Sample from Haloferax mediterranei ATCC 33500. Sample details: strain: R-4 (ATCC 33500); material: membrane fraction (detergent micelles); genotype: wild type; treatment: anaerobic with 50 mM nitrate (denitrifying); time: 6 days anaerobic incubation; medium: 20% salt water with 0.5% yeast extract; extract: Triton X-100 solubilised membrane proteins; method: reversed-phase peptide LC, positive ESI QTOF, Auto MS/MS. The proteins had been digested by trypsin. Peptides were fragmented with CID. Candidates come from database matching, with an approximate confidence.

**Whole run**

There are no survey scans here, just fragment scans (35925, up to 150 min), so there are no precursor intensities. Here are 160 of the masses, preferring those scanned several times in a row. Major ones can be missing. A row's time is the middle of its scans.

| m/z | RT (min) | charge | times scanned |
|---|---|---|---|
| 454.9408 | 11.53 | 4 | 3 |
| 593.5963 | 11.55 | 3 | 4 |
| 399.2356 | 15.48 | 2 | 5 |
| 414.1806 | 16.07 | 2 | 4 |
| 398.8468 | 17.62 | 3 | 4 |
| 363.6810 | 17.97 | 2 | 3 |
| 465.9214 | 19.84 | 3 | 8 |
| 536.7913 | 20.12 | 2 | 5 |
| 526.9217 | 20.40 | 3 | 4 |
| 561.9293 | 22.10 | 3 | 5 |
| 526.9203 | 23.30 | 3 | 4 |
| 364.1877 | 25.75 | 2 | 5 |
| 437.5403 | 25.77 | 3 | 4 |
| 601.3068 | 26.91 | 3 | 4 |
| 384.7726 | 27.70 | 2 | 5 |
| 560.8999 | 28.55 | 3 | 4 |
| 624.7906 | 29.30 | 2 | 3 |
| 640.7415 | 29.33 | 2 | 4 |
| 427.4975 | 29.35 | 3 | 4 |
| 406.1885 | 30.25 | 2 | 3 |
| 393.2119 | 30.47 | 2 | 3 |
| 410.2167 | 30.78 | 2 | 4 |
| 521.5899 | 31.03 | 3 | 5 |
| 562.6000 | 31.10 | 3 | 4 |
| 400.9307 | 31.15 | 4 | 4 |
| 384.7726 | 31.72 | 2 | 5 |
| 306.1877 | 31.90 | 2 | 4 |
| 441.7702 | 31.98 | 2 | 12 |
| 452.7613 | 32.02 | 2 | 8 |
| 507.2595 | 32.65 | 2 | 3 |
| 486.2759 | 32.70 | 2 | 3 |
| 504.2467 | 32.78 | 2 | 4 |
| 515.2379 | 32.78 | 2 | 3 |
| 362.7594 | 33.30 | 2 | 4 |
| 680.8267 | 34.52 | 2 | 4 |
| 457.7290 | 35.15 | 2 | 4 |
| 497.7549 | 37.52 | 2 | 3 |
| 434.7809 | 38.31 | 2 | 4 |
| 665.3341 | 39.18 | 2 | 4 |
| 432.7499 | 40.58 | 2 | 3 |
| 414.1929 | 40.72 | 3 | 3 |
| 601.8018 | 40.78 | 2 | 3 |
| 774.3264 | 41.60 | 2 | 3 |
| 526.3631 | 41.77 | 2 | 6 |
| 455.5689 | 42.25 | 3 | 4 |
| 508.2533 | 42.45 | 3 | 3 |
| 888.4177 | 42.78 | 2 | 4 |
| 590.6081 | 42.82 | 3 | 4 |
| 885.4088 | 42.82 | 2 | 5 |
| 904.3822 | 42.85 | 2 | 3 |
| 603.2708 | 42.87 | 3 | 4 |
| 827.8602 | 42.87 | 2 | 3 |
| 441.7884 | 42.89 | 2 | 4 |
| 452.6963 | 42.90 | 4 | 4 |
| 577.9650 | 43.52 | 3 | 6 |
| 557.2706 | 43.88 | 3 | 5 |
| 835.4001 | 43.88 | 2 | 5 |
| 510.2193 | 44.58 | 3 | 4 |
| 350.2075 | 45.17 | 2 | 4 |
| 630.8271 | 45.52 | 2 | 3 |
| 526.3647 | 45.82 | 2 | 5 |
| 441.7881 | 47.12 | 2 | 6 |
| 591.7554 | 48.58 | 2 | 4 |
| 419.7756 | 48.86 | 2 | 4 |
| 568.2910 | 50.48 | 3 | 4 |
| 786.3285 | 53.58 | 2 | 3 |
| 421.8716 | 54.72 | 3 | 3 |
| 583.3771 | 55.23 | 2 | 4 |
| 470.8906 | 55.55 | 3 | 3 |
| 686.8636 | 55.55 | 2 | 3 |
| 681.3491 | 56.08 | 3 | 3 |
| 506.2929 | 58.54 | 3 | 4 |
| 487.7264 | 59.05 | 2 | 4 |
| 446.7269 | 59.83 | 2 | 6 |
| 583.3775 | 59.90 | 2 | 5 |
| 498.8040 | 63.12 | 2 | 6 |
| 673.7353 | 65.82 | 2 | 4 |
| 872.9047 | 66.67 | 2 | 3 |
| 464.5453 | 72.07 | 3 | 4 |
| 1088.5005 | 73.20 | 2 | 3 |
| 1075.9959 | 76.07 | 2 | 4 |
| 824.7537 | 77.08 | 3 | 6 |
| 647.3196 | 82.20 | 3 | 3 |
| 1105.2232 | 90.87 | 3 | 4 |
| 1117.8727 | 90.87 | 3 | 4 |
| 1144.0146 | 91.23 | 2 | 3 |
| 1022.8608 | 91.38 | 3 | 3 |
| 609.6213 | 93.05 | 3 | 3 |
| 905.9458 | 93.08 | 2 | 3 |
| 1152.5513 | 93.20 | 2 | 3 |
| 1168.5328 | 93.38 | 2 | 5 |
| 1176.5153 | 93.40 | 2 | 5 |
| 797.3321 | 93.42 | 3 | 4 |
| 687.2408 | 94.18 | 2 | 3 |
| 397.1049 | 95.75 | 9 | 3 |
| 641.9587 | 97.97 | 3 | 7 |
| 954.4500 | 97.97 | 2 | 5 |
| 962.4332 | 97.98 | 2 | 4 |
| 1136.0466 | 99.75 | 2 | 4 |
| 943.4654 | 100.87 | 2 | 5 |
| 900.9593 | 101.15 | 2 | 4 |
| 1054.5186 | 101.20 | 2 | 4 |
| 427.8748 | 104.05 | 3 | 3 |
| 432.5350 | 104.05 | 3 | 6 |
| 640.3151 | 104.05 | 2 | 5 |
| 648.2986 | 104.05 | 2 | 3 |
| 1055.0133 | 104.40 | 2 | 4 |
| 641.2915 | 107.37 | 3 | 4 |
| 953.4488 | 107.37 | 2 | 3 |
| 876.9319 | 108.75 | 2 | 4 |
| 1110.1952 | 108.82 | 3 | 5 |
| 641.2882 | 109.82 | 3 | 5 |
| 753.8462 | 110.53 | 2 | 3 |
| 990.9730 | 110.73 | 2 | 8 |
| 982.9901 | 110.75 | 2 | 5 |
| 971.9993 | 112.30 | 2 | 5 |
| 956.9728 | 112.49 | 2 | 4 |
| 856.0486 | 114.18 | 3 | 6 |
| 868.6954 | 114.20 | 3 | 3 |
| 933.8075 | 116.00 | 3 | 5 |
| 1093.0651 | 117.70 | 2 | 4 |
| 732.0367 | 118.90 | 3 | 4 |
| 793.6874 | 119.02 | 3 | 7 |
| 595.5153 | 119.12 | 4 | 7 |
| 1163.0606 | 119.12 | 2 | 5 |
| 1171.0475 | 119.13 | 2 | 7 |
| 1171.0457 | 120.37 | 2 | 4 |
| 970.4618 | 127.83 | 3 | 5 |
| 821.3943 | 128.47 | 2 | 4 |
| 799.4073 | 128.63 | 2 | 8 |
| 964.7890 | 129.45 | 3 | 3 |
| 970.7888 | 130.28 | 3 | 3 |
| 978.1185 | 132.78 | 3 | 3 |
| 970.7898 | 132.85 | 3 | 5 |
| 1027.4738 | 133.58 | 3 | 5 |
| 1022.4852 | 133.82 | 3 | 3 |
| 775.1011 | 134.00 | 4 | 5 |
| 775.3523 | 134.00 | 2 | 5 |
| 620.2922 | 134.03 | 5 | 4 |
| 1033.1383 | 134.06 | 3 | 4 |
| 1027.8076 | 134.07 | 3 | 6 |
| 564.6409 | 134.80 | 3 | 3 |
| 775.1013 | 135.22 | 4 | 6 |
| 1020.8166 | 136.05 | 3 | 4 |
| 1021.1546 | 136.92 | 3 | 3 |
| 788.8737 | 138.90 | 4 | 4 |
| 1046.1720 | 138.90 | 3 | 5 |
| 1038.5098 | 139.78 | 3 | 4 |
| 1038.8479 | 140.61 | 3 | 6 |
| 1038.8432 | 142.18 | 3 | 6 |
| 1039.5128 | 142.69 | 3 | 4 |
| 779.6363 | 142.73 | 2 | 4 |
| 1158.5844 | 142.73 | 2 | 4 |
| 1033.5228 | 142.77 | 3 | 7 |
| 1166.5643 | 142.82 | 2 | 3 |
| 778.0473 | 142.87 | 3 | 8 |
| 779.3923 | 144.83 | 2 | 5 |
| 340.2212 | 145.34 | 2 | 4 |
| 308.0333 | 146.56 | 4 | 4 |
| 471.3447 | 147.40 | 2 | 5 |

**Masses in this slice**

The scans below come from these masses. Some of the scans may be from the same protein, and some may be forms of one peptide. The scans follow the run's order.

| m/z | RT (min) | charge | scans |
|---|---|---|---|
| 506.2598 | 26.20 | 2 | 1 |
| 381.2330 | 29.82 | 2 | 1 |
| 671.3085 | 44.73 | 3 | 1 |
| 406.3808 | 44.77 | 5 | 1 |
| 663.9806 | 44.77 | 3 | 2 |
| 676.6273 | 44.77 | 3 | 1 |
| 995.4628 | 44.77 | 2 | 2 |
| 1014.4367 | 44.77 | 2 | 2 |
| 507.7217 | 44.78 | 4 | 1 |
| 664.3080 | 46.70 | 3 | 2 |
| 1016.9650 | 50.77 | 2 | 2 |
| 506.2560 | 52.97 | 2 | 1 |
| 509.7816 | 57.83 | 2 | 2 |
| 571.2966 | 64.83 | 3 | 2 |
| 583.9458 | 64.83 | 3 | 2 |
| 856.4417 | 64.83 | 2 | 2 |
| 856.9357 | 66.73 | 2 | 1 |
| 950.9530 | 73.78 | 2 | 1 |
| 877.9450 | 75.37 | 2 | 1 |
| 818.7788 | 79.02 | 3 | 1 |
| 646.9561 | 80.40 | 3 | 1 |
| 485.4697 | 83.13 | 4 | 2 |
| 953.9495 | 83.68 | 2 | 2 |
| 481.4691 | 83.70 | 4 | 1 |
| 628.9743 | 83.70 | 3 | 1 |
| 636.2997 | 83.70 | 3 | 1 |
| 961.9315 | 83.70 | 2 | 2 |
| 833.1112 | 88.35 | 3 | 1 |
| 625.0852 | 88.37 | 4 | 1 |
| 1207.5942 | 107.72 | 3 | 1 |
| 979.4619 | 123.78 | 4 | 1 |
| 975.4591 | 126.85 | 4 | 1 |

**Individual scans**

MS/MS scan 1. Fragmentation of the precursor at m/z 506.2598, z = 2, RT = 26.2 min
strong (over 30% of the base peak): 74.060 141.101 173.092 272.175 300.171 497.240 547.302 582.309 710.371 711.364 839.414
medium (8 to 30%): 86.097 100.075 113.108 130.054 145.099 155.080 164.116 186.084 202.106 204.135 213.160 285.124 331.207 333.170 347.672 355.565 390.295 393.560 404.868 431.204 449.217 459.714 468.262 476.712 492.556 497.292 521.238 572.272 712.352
Interpretation: ATEYTLEGK
Match confidence: high
Other contenders: nothing close
Identified fragments: imm. T 74.06; imm. L/I 86.10; a2 145.10; b2-H2O 155.08; b2 173.09; y2 204.14; y3 333.17; p-H2O²⁺ 497.24; y5 547.30; y6 710.37; y7 839.41

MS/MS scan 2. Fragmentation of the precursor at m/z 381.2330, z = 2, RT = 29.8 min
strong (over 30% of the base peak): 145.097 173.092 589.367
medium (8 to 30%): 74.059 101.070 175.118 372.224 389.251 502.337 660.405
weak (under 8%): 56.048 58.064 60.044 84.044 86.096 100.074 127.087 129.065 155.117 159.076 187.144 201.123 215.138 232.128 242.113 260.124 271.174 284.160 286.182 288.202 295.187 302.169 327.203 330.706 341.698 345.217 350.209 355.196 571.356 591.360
Interpretation: TASITLR
Match confidence: very high
Other contenders: nothing close
Identified fragments: imm. S 60.04; a1 74.06; imm. L/I 86.10; a2 145.10; AS internal 159.08; b2 173.09; y1 175.12; IT-CO internal 187.14; SI internal 201.12; IT internal 215.14; a3 232.13; b3-H2O 242.11; b3 260.12; y2-NH3 271.17; SIT-H2O internal 284.16; y5-H2O²⁺ 286.18; y2 288.20; y5²⁺ 295.19; SIT internal 302.17; y6²⁺ 330.71; b4-H2O 355.20; p-H2O²⁺ 372.22; y3 389.25; y4 502.34; y5-H2O 571.36; y5 589.37; y6 660.41

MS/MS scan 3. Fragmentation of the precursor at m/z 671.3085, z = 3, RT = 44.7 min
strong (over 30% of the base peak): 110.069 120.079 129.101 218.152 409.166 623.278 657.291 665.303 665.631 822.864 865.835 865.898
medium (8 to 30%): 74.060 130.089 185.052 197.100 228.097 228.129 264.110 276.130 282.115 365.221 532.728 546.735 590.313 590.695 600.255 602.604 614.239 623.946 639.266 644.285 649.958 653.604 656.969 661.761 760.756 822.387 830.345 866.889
Interpretation: GSHSPTLDFQNDTSGEVAK, carrying a sodium ion in place of a proton (+21.982 Da) at an undetermined site
Match confidence: very low
Other contenders: nothing close
Identified fragments: y1²⁺ 74.06; imm. H 110.07; imm. F 120.08; y1-H2O 129.10; y1-NH3 130.09; y2 218.15; b3-H2O 264.11; b3 282.12; b10²⁺ 546.74; y6 590.31; p-H2O³⁺ 665.30; p-NH3³⁺ 665.63; y15²⁺ 822.39; y16²⁺ 865.90

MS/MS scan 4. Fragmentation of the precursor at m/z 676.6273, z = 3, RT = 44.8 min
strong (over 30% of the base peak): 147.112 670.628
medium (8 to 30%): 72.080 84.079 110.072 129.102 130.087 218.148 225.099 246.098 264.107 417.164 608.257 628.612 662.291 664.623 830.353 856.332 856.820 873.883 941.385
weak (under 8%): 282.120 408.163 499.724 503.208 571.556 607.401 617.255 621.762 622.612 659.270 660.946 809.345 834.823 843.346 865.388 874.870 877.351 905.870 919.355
Interpretation: GSHSPTLDFQNDTSGEVAK + a calcium ion in place of two protons (+37.947 Da) (site open)
Match confidence: low
Other contenders: nothing close
Identified fragments: imm. V 72.08; imm. K-NH3 84.08; imm. H 110.07; y1-H2O 129.10; y1-NH3 130.09; y1 147.11; y2 218.15; SH internal 225.10; b3-H2O 264.11; b3 282.12; y11-H2O²⁺ 608.26; y11²⁺ 617.26; y17³⁺ 628.61; p-H2O³⁺ 670.63; y15²⁺ 830.35; b16²⁺ 856.33; y16²⁺ 873.88; b17²⁺ 905.87; b18²⁺ 941.39

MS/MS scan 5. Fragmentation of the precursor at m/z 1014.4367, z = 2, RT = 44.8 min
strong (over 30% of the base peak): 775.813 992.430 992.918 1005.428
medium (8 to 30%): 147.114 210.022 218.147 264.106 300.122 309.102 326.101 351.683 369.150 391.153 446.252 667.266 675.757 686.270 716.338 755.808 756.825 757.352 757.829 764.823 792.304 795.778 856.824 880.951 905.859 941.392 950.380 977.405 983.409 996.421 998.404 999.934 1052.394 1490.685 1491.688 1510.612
Interpretation: none found

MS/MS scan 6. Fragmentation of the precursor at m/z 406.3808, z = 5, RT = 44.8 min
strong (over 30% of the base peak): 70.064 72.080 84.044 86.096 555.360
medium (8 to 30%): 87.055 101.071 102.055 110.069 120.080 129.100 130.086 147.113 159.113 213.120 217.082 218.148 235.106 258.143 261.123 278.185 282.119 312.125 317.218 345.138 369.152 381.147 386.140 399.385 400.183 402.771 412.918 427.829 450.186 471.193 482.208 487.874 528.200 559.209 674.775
Interpretation: GSHSPTLDFQNDTSGEVAK plus a potassium ion in place of a proton (+37.956 Da), site not determined
Match confidence: low
Other contenders: nothing close
Identified fragments: imm. P 70.06; imm. V 72.08; imm. E-H2O 84.04; imm. L/I 86.10; imm. N 87.06; imm. Q 101.07; imm. E 102.06; imm. H 110.07; imm. F 120.08; y1-NH3 130.09; y1 147.11; y3²⁺ 159.11; y2 218.15; b3 282.12; y3 317.22; b4 369.15; y12²⁺ 674.78

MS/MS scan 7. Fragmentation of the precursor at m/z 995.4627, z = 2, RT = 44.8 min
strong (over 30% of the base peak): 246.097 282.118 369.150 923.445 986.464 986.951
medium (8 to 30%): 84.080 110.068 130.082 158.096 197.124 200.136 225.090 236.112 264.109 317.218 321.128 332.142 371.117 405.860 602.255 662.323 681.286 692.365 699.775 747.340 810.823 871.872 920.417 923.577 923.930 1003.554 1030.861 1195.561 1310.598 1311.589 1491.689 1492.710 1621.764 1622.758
Interpretation: GSHSPTLDFQNDTSGEVAK
Match confidence: high
Other contenders: nothing close
Identified fragments: imm. K-NH3 84.08; b3-H2O 264.11; b3 282.12; y3 317.22; b4 369.15; b7-H2O 662.32; y9 920.42; y17²⁺ 923.45; p-H2O²⁺ 986.46; p-NH3²⁺ 986.95; y11 1195.56; y12 1310.60; y15 1621.76; y15 isotope 1622.76

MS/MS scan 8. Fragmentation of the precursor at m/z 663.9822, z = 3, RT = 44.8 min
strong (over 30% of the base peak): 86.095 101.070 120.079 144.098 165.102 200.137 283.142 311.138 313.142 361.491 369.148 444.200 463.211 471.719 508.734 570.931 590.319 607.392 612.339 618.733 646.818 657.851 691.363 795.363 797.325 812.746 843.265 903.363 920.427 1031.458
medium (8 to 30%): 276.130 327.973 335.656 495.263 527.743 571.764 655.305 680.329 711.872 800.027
Interpretation: GSHSPTLDFQNDTSGEVAK
Match confidence: high
Other contenders: nothing close
Identified fragments: imm. L/I 86.10; imm. Q 101.07; imm. F 120.08; b4 369.15; b9²⁺ 471.72; y6 590.32; b7 680.33; y7 691.36; b8 795.36; y9 920.43; y10-NH3 1031.46

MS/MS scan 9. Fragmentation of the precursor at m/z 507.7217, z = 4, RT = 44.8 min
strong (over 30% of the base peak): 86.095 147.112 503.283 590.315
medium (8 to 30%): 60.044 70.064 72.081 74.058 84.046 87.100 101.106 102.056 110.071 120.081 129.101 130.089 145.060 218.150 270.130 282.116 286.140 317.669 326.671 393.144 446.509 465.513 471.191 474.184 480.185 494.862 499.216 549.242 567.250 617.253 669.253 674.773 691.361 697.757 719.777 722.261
Interpretation: GSHSPTLDFQNDTSGEVAK, carrying a calcium ion in place of two protons (+37.947 Da) at an undetermined site
Match confidence: high
Other contenders: nothing close
Identified fragments: imm. S 60.04; imm. P 70.06; imm. V 72.08; imm. L/I 86.10; imm. K 101.11; imm. E 102.06; imm. H 110.07; imm. F 120.08; y1-H2O 129.10; b2 145.06; y1 147.11; y2 218.15; b3 282.12; SPT internal 286.14; y5 503.28; b6-H2O 549.24; b6 567.25; y6 590.32; y11²⁺ 617.25; b12²⁺ 669.25; y12²⁺ 674.77; y7 691.36; b13²⁺ 719.78

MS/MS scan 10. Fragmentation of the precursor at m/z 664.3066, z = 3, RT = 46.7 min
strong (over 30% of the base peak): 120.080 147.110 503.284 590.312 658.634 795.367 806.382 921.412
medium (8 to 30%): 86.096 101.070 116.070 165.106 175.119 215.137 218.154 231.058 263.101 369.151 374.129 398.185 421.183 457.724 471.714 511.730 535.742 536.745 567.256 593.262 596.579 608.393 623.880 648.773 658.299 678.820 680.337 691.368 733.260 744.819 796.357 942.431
Compared with scan 8, this peptide measures about 0.97 Da heavier. The peaks in common include scan 8's b4, b7, b8, b9²⁺, y6 and y7. Moved by the same mass: that scan's y9 to 921.41.
Interpretation: GSHSPTLDFQN[+0.9840]DTSGEVAK
Match confidence: very high
Other contenders: nothing close
Identified fragments: imm. L/I 86.10; imm. Q 101.07; imm. F 120.08; y1 147.11; TL internal 215.14; y2 218.15; DF internal 263.10; b4 369.15; b8²⁺ 398.19; b9²⁺ 471.71; y5 503.28; b10²⁺ 535.74; b6 567.26; y6 590.31; b11²⁺ 593.26; p-H2O³⁺ 658.30; p-NH3³⁺ 658.63; b7 680.34; y7 691.37; b14²⁺ 744.82; b8 795.37; y8 806.38; y9 921.41; b9 942.43

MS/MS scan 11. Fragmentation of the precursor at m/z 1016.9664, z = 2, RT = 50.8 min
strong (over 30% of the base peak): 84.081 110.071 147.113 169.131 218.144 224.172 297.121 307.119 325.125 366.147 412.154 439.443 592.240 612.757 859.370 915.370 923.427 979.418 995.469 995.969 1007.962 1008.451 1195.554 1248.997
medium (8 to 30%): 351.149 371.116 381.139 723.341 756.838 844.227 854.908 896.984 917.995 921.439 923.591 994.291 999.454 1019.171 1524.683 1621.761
Interpretation: [+43.0058]-GSHSPTLDFQNDTSGEVAK
Match confidence: very low
Other contenders: nothing close
Identified fragments: imm. K-NH3 84.08; imm. H 110.07; y1 147.11; b3 325.13; b4 412.15; b6-H2O 592.24; b7 723.34; y16²⁺ 854.91; y17²⁺ 923.43; p-H2O²⁺ 1007.96; p-NH3²⁺ 1008.45; y11 1195.55; y15 1621.76

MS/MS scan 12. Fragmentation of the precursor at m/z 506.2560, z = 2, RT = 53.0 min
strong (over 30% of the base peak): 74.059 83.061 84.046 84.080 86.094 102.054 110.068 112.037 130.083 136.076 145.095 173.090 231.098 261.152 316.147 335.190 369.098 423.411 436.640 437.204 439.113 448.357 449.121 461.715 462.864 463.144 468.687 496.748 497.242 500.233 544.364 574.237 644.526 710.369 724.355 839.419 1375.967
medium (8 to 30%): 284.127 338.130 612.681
Interpretation: ATEYTLEGK
Match confidence: very low
Other contenders: nothing close
Identified fragments: imm. T 74.06; imm. E-H2O 84.05; imm. K-NH3 84.08; imm. L/I 86.09; imm. E 102.05; imm. Y 136.08; a2 145.10; b2 173.09; b3-H2O 284.13; y3-NH3 316.15; p-H2O²⁺ 497.24; y6 710.37; y7 839.42

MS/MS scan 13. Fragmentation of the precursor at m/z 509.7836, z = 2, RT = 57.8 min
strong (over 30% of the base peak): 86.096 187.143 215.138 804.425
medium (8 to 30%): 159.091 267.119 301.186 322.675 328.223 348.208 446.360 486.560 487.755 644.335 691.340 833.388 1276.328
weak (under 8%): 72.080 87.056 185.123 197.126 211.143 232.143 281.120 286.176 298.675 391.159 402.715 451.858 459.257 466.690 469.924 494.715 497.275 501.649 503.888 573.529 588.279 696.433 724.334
Interpretation: TLINFEPGK
Match confidence: high
Other contenders: nothing close
Identified fragments: imm. L/I 86.10; imm. N 87.06; a2 187.14; b2-H2O 197.13; b2 215.14; y3 301.19; b3 328.22; NFE internal 391.16; y7²⁺ 402.72; y8²⁺ 459.26; y6 691.34; y7 804.43

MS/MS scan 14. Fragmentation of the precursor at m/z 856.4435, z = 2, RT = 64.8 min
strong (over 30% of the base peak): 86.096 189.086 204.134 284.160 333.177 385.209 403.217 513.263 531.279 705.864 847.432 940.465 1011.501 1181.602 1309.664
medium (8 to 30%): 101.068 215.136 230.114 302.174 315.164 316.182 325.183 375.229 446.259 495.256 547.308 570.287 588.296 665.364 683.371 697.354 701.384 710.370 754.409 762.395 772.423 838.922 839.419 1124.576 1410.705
Against scan 1, this peptide measures about 700.37 Da heavier. Shared peaks include that scan's y2, y3, y5, y6 and y7.
Interpretation: STLTQGLATEYTLEGK
Match confidence: very high
Other contenders: nothing close
Identified fragments: imm. L/I 86.10; b2 189.09; y2 204.13; TQ internal 230.11; b3-H2O 284.16; b3 302.17; y3-H2O 315.16; y3 333.18; b4-H2O 385.21; b4 403.22; y4 446.26; b5-H2O 513.26; b5 531.28; y5 547.31; b6-H2O 570.29; b6 588.30; b7-H2O 683.37; y13-NH3²⁺ 697.35; b7 701.38; y13²⁺ 705.86; y6 710.37; b8-H2O 754.41; y14²⁺ 762.40; b8 772.42; y7 839.42; p-H2O²⁺ 847.43; y8 940.47; y9 1011.50; y10 1124.58; y11 1181.60; y12 1309.66; y13 1410.71

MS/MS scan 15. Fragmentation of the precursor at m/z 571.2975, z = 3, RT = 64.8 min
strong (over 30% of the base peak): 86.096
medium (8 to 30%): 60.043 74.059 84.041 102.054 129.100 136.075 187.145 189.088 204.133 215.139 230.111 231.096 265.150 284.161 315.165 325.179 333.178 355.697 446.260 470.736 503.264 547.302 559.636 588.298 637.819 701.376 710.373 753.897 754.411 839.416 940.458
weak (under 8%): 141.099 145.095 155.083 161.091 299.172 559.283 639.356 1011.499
Same neutral mass as scan 14, at another charge and at about the same time. Recurring here: that scan's y2, y3, y4, y5, y6, y7, y8 and y9.
Interpretation: STLTQGLATEYTLEGK
Match confidence: very high
Other contenders: nothing close
Identified fragments: y1²⁺ 74.06; imm. L/I 86.10; imm. E 102.05; imm. Y 136.08; a2 161.09; TL-CO internal 187.15; b2 189.09; y2 204.13; TL internal 215.14; TQ internal 230.11; TE internal 231.10; y5-H2O²⁺ 265.15; b3-H2O 284.16; QGL internal 299.17; y3-H2O 315.17; y3 333.18; y4 446.26; y8²⁺ 470.74; y5 547.30; b6 588.30; b7 701.38; y6 710.37; y14-NH3²⁺ 753.90; b8-H2O 754.41; y7 839.42; y8 940.46; y9 1011.50

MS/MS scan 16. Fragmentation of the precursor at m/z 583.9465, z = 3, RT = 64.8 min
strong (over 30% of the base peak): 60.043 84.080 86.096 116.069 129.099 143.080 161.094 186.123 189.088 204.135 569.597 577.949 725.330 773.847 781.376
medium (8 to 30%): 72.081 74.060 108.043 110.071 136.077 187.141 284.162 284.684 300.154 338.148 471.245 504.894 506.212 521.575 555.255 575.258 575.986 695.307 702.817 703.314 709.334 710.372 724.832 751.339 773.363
Interpretation: STLTQGLATEYTLEGK plus a calcium ion in place of two protons (+37.947 Da), site not determined
Match confidence: low
Other contenders: nothing close
Identified fragments: y1²⁺ 74.06; imm. K-NH3 84.08; imm. L/I 86.10; imm. Y 136.08; a2 161.09; y2-H2O 186.12; b2 189.09; y2 204.14; b3-H2O 284.16; LEG internal 300.15; p-H2O³⁺ 577.95; y6 710.37; y13²⁺ 724.83; y13²⁺ isotope 725.33; y14²⁺ 781.38

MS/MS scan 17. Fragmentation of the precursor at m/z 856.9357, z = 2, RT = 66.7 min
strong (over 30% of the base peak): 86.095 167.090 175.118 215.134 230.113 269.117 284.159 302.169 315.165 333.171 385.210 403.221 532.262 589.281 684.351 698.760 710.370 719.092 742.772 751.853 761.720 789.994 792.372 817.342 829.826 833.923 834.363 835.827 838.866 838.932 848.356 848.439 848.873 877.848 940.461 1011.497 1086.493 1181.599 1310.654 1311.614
Relative to scan 14, the neutral mass is about 0.98 Da heavier. Shared peaks include that scan's b3, b4, y3, y6, y8, y9 and y11. Moved by the same mass: scan 14's b5 to 532.26, b6 to 589.28, y12 to 1310.65.
Interpretation: STLTQ[+0.9840]GLATEYTLEGK
Match confidence: very high
Other contenders: nothing close
Identified fragments: imm. L/I 86.10; b3-H2O 284.16; b3 302.17; y3-H2O 315.17; y3 333.17; b4-H2O 385.21; b4 403.22; b5 532.26; b6 589.28; b7-H2O 684.35; y6 710.37; y8 940.46; y9 1011.50; y11 1181.60; y12 1310.65

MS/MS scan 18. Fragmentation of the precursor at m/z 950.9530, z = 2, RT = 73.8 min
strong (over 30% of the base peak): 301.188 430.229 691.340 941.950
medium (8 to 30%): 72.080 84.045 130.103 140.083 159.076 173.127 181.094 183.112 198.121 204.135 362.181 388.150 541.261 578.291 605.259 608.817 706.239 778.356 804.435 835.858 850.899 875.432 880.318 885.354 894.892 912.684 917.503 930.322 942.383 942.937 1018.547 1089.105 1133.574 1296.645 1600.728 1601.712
Relative to scan 13, this peptide measures about 882.34 Da heavier. Recurring here: scan 13's y3, y6 and y7.
Interpretation: VTEQM[+15.9949]YDTLINFEPGK
Match confidence: very high
Other contenders: nothing close
Identified fragments: imm. V 72.08; imm. E-H2O 84.05; a2 173.13; b2-H2O 183.11; y2 204.14; y3 301.19; y4 430.23; b5-CH4SO 541.26; b5 605.26; y6 691.34; y7 804.44; y14²⁺ 850.90; y8 917.50; p-H2O²⁺ 941.95; y9 1018.55; y10 1133.57; y11 1296.65; b13 1600.73

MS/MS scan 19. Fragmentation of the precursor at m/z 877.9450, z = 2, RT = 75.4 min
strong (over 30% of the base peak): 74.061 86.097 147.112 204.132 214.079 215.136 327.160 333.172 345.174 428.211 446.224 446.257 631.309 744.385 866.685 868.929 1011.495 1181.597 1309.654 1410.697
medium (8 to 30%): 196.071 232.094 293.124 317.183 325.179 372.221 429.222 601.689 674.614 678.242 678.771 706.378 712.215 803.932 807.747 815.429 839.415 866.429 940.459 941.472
Relative to scan 14, the neutral mass is about 43.00 Da heavier. The peaks in common include that scan's y3, y4, y7, y8, y9, y11, y12 and y13. Shifted by that mass: that scan's b2 to 232.09, b3 to 345.17, b4 to 446.22, b6 to 631.31, b7 to 744.39.
Interpretation: [+43.0058]-STLTQGLATEYTLEGK
Match confidence: high
Other contenders: nothing close
Identified fragments: imm. T 74.06; imm. L/I 86.10; y1 147.11; y2 204.13; b2-H2O 214.08; TL internal 215.14; b2 232.09; a3 317.18; b3-H2O 327.16; y3 333.17; b3 345.17; b4-H2O 428.21; b4 446.22; y4 446.26; b6 631.31; b7 744.39; y15-H2O²⁺ 803.93; b8 815.43; y7 839.42; p-H2O²⁺ 868.93; y8 940.46; y9 1011.50; y11 1181.60; y12 1309.65; y13 1410.70

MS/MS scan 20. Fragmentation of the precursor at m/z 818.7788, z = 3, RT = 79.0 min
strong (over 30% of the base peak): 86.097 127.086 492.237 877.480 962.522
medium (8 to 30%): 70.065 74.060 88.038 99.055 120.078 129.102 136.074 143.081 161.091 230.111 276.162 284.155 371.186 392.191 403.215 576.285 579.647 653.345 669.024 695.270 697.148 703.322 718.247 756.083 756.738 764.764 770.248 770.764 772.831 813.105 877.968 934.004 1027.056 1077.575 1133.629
Interpretation: STLTQGLATEYTLEGKTASITLR
Match confidence: low
Other contenders: nothing close
Identified fragments: imm. T 74.06; imm. L/I 86.10; imm. Y 136.07; a2 161.09; b4 403.22; y21³⁺ 756.08; p-NH3³⁺ 813.11; y16²⁺ 877.48; y17²⁺ 934.00; y18²⁺ 962.52; y21²⁺ 1133.63

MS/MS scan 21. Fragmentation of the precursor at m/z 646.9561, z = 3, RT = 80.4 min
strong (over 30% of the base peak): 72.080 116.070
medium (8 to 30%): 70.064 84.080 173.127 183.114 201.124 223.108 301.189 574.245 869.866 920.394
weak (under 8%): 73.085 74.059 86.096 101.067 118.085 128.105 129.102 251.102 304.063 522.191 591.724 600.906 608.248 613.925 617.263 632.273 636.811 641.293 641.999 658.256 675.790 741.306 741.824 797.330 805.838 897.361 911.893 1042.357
Interpretation: unknown

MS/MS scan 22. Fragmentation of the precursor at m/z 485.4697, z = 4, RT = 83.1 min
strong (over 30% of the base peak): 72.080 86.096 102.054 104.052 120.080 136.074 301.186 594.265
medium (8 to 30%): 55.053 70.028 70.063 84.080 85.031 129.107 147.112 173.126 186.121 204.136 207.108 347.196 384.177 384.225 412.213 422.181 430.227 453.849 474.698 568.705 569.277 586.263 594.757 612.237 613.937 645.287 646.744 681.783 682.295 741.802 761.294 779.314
Interpretation: VTEQM[+15.9949]YDTLINFEPGK with a calcium ion in place of two protons (+37.947 Da) (unlocalised)
Match confidence: low
Other contenders: nothing close
Identified fragments: imm. P 70.06; imm. V 72.08; imm. K-NH3 84.08; imm. L/I 86.10; imm. E 102.05; imm. M 104.05; imm. F 120.08; imm. Y 136.07; y1 147.11; a2 173.13; y2-H2O 186.12; y2 204.14; y4-NH3²⁺ 207.11; y3 301.19; y4-H2O 412.21; y4 430.23; y10²⁺ 586.26

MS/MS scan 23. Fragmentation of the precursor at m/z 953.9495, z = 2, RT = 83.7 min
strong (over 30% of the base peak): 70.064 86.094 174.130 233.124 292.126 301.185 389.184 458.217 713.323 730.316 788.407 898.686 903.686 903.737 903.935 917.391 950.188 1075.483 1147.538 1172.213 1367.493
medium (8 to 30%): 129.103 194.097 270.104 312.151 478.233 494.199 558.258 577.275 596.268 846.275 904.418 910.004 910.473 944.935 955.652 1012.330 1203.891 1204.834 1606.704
Interpretation: VTEQMYDTLINFEPGK + a sodium ion in place of a proton (+21.982 Da) (site open)
Match confidence: very low
Other contenders: nothing close
Identified fragments: imm. P 70.06; imm. L/I 86.09; y1-H2O 129.10; y3 301.19; b3-H2O 312.15; b4 458.22; y6 713.32; y15²⁺ 904.42; p-H2O²⁺ 944.94; b13 1606.70

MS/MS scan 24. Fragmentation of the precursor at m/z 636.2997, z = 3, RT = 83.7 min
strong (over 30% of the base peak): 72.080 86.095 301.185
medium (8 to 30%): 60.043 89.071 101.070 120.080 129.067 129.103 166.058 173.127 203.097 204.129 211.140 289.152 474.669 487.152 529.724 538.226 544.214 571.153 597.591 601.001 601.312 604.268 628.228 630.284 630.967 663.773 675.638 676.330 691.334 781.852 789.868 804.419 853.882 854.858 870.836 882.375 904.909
Interpretation: VTEQMYDTLINFEPGK with a sodium ion in place of a proton (+21.982 Da); the site is not settled
Match confidence: low
Other contenders: nothing close
Identified fragments: imm. V 72.08; imm. L/I 86.10; imm. Q 101.07; imm. F 120.08; y1-H2O 129.10; a2 173.13; y2 204.13; y5²⁺ 289.15; y3 301.19; p-H2O³⁺ 630.28; y6 691.33; y7 804.42; y14²⁺ 853.88

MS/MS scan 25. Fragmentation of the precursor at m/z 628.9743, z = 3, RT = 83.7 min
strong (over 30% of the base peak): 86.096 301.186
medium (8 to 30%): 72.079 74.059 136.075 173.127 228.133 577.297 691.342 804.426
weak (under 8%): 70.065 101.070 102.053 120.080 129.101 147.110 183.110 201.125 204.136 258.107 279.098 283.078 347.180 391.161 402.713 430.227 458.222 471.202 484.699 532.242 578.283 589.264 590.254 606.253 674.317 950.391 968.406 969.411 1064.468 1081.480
Against scan 18, the neutral mass is about 15.99 Da lighter. Recurring here: scan 18's y2, y3, y4, y6 and y7. Shifted by that mass: scan 18's b5 to 589.26.
Interpretation: VTEQMYDTLINFEPGK
Match confidence: very high
Other contenders: nothing close
Identified fragments: imm. P 70.07; imm. V 72.08; y1²⁺ 74.06; imm. L/I 86.10; imm. Q 101.07; imm. F 120.08; y1-H2O 129.10; imm. Y 136.08; y1 147.11; a2 173.13; b2-H2O 183.11; b2 201.13; y2 204.14; IN internal 228.13; EQ internal 258.11; YD internal 279.10; y3 301.19; NFE internal 391.16; y7²⁺ 402.71; y4 430.23; b4 458.22; y5 577.30; b5 589.26; y6-NH3 674.32; y6 691.34; y7 804.43; b8-H2O 950.39; b8 968.41; b8 isotope 969.41; b9-NH3 1064.47; b9 1081.48

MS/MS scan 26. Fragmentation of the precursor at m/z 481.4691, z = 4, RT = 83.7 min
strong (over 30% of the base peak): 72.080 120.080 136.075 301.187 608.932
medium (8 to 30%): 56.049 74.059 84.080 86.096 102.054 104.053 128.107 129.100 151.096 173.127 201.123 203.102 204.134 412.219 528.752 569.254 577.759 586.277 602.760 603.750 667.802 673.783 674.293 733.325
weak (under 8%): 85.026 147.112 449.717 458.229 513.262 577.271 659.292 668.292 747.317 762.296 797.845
Interpretation: VTEQMYDTLINFEPGK with a calcium ion in place of two protons (+37.947 Da) (unlocalised)
Match confidence: low
Other contenders: nothing close
Identified fragments: imm. V 72.08; y1²⁺ 74.06; imm. K-NH3 84.08; imm. L/I 86.10; imm. E 102.05; imm. M 104.05; imm. F 120.08; imm. Y 136.08; y1 147.11; y3²⁺ 151.10; a2 173.13; b2 201.12; y2 204.13; y3 301.19; y4-H2O 412.22; b4 458.23; y10-H2O²⁺ 577.27; y10-NH3²⁺ 577.76; y10²⁺ 586.28; y11-NH3²⁺ 659.29; y11²⁺ 667.80; y12²⁺ 733.33

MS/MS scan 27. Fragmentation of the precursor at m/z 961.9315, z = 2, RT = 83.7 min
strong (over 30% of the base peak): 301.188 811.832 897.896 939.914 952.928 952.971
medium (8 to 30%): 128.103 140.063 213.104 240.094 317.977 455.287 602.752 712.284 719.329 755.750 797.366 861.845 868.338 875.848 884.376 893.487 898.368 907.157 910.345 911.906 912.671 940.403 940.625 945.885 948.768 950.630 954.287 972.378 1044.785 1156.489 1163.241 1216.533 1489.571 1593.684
Interpretation: unknown

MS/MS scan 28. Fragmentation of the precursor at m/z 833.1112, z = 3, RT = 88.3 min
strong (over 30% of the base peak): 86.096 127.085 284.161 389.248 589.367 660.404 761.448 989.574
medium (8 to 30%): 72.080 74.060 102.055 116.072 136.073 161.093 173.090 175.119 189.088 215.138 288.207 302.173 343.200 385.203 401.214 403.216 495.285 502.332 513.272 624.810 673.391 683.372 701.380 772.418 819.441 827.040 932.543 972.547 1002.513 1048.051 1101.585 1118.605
Relative to scan 14, the neutral mass is about 785.44 Da heavier. Shared peaks include scan 14's b2, b3, b4, b7 and b8. Shifted by that mass: scan 14's y2 to 989.57 (y9 here), y3 to 1118.61 (y10 here).
Interpretation: STLTQGLATEYTLEGK[+43.0058]TASITLR
Match confidence: high
Other contenders: nothing close
Identified fragments: imm. T 74.06; imm. L/I 86.10; imm. E 102.06; imm. Y 136.07; a2 161.09; AT internal 173.09; y1 175.12; b2 189.09; TL internal 215.14; b3-H2O 284.16; y2 288.21; b3 302.17; b4-H2O 385.20; y3 389.25; GK[+43.0058]TA internal 401.21; b4 403.22; y9²⁺ 495.29; y4 502.33; b5-H2O 513.27; y5 589.37; y6 660.40; b7-H2O 683.37; b7 701.38; y7 761.45; b8 772.42; y8 932.54; y9-NH3 972.55; y9 989.57; b10 1002.51; y19²⁺ 1048.05; y10-NH3 1101.59; y10 1118.61

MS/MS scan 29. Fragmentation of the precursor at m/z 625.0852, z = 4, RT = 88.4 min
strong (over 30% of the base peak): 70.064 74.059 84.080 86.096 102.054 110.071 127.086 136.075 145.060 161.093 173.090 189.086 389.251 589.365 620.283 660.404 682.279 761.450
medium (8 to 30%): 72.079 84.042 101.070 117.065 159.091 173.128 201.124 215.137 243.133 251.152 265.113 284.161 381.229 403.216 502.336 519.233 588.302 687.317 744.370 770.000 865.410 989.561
Interpretation: STLTQGLATEYTLEGK[+43.0058]TASITLR
Match confidence: low
Other contenders: nothing close
Identified fragments: imm. T 74.06; imm. L/I 86.10; imm. Q 101.07; imm. E 102.05; imm. Y 136.08; a2 161.09; AT internal 173.09; SI-CO internal 173.13; b2 189.09; SI internal 201.12; TL internal 215.14; LE internal 243.13; b3-H2O 284.16; y7²⁺ 381.23; y3 389.25; b4 403.22; y4 502.34; b6 588.30; y5 589.37; y6 660.40; y7 761.45; y9 989.56

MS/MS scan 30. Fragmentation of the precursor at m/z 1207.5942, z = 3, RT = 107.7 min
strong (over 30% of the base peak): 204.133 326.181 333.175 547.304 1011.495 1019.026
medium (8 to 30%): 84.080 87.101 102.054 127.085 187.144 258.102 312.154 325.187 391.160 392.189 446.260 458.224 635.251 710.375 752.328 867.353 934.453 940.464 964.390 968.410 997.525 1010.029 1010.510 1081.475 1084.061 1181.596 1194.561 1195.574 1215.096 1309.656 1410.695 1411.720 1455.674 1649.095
Relative to scan 19, the neutral mass is about 1865.89 Da heavier. Recurring here: that scan's y2, y3, y4, y8, y9, y11, y12 and y13.
Interpretation: VTEQMYDTLINFEPGK[+43.0058]STLTQGLATEYTLEGK
Match confidence: high
Other contenders: nothing close
Identified fragments: imm. K-NH3 84.08; imm. E 102.05; y2 204.13; b3-H2O 312.15; PGK[+43.0058] internal 326.18; y3 333.18; NFE internal 391.16; y4 446.26; b4 458.22; y5 547.30; y6 710.38; b6 752.33; b7 867.35; y8 940.46; b8 968.41; y19-H2O²⁺ 1010.03; y19-NH3²⁺ 1010.51; y9 1011.50; y19²⁺ 1019.03; b9 1081.48; y11 1181.60; b10 1194.56; b10 isotope 1195.57; y12 1309.66; y13 1410.70; b12 1455.67

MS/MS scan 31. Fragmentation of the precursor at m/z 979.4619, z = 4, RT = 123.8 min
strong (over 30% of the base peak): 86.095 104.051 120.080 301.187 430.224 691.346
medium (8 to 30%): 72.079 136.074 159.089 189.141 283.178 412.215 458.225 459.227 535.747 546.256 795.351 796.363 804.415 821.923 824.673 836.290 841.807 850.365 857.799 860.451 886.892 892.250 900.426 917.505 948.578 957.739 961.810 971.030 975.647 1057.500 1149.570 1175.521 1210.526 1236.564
Interpretation: GSHSPTLDFQNDTSGEVAK[+43.0058]VTEQM[+15.9949]YDTLINFEPGK
Match confidence: very low
Other contenders: nothing close
Identified fragments: imm. V 72.08; imm. L/I 86.10; imm. M 104.05; imm. F 120.08; imm. Y 136.07; y3-H2O 283.18; y3 301.19; y4-H2O 412.22; y4 430.22; VTEQ internal 458.23; b10²⁺ 535.75; y6 691.35; b8 795.35; y7 804.42; b17²⁺ 886.89; y8 917.51; b20²⁺ 1057.50; b23²⁺ 1236.56

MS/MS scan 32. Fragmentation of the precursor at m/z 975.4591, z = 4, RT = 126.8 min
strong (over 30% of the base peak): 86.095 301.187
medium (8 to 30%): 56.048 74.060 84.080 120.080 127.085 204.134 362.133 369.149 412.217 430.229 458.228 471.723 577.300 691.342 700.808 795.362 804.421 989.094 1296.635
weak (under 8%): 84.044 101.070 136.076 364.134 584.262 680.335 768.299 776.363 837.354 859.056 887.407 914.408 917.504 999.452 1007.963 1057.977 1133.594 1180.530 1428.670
Interpretation: no reliable match

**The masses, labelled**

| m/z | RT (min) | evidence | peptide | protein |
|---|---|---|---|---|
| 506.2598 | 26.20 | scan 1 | ATEYTLEGK | oppA |
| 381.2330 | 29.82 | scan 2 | TASITLR | oppA |
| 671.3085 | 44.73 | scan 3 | GSHSPTLDFQNDTSGEVAK + a sodium ion in place of a proton (+21.982 Da) (site open) (only a guess) | oppA, if the peptide is right |
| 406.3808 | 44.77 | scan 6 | GSHSPTLDFQNDTSGEVAK plus a potassium ion in place of a proton (+37.956 Da), site not determined (only a guess) | oppA, if the peptide is right |
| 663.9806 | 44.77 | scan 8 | GSHSPTLDFQNDTSGEVAK | oppA |
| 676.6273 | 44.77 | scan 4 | GSHSPTLDFQNDTSGEVAK + a calcium ion in place of two protons (+37.947 Da) (site open) (only a guess) | oppA, if the peptide is right |
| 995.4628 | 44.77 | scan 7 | GSHSPTLDFQNDTSGEVAK | oppA |
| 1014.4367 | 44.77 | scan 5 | unassigned | - |
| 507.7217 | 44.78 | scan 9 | GSHSPTLDFQNDTSGEVAK and a calcium ion in place of two protons (+37.947 Da), position not fixed by the fragments | oppA |
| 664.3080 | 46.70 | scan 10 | GSHSPTLDFQN[+0.9840]DTSGEVAK | oppA |
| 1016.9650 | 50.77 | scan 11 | [+43.0058]-GSHSPTLDFQNDTSGEVAK (only a guess) | oppA, if the peptide is right |
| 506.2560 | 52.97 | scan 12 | ATEYTLEGK (only a guess) | oppA, if the peptide is right |
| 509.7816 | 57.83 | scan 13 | TLINFEPGK | oppA |
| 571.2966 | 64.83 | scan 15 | STLTQGLATEYTLEGK | oppA |
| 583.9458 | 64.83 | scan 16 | STLTQGLATEYTLEGK and a calcium ion in place of two protons (+37.947 Da), position not fixed by the fragments (only a guess) | oppA, if the peptide is right |
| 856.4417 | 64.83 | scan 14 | STLTQGLATEYTLEGK | oppA |
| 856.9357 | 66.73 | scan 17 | STLTQ[+0.9840]GLATEYTLEGK | oppA |
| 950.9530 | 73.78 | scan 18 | VTEQM[+15.9949]YDTLINFEPGK | oppA |
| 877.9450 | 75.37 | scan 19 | [+43.0058]-STLTQGLATEYTLEGK | oppA |
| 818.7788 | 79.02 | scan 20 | STLTQGLATEYTLEGKTASITLR (uncertain) | oppA, if the peptide is right |
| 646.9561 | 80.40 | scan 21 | unassigned | - |
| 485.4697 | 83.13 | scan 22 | VTEQM[+15.9949]YDTLINFEPGK and a calcium ion in place of two protons (+37.947 Da), position not fixed by the fragments (only a guess) | oppA, if the peptide is right |
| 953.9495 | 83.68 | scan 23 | VTEQMYDTLINFEPGK plus a sodium ion in place of a proton (+21.982 Da), site not determined (only a guess) | oppA, if the peptide is right |
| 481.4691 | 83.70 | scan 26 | VTEQMYDTLINFEPGK, carrying a calcium ion in place of two protons (+37.947 Da) at an undetermined site (only a guess) | oppA, if the peptide is right |
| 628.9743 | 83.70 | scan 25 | VTEQMYDTLINFEPGK | oppA |
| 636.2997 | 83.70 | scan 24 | VTEQMYDTLINFEPGK and a sodium ion in place of a proton (+21.982 Da), position not fixed by the fragments (only a guess) | oppA, if the peptide is right |
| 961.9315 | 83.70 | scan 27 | unassigned | - |
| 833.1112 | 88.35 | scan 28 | STLTQGLATEYTLEGK[+43.0058]TASITLR | oppA |
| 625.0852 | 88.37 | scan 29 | STLTQGLATEYTLEGK[+43.0058]TASITLR (only a guess) | oppA, if the peptide is right |
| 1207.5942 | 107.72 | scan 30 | VTEQMYDTLINFEPGK[+43.0058]STLTQGLATEYTLEGK | oppA |
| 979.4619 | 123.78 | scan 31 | GSHSPTLDFQNDTSGEVAK[+43.0058]VTEQM[+15.9949]YDTLINFEPGK (only a guess) | oppA, if the peptide is right |
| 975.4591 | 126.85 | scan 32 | unassigned | - |

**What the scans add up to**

- Scans 1, 2, 7, 8, 9, 10, 13, 14, 15, 17, 18, 19, 25, 28 and 30: 8 peptides of ABC transporter substrate-binding protein (oppA, I3R270). These scans cover residues 69-126 of its 572 residues. Scans 3, 4, 6, 11, 12, 16, 20, 22, 23, 24, 26, 29 and 31 may belong here too.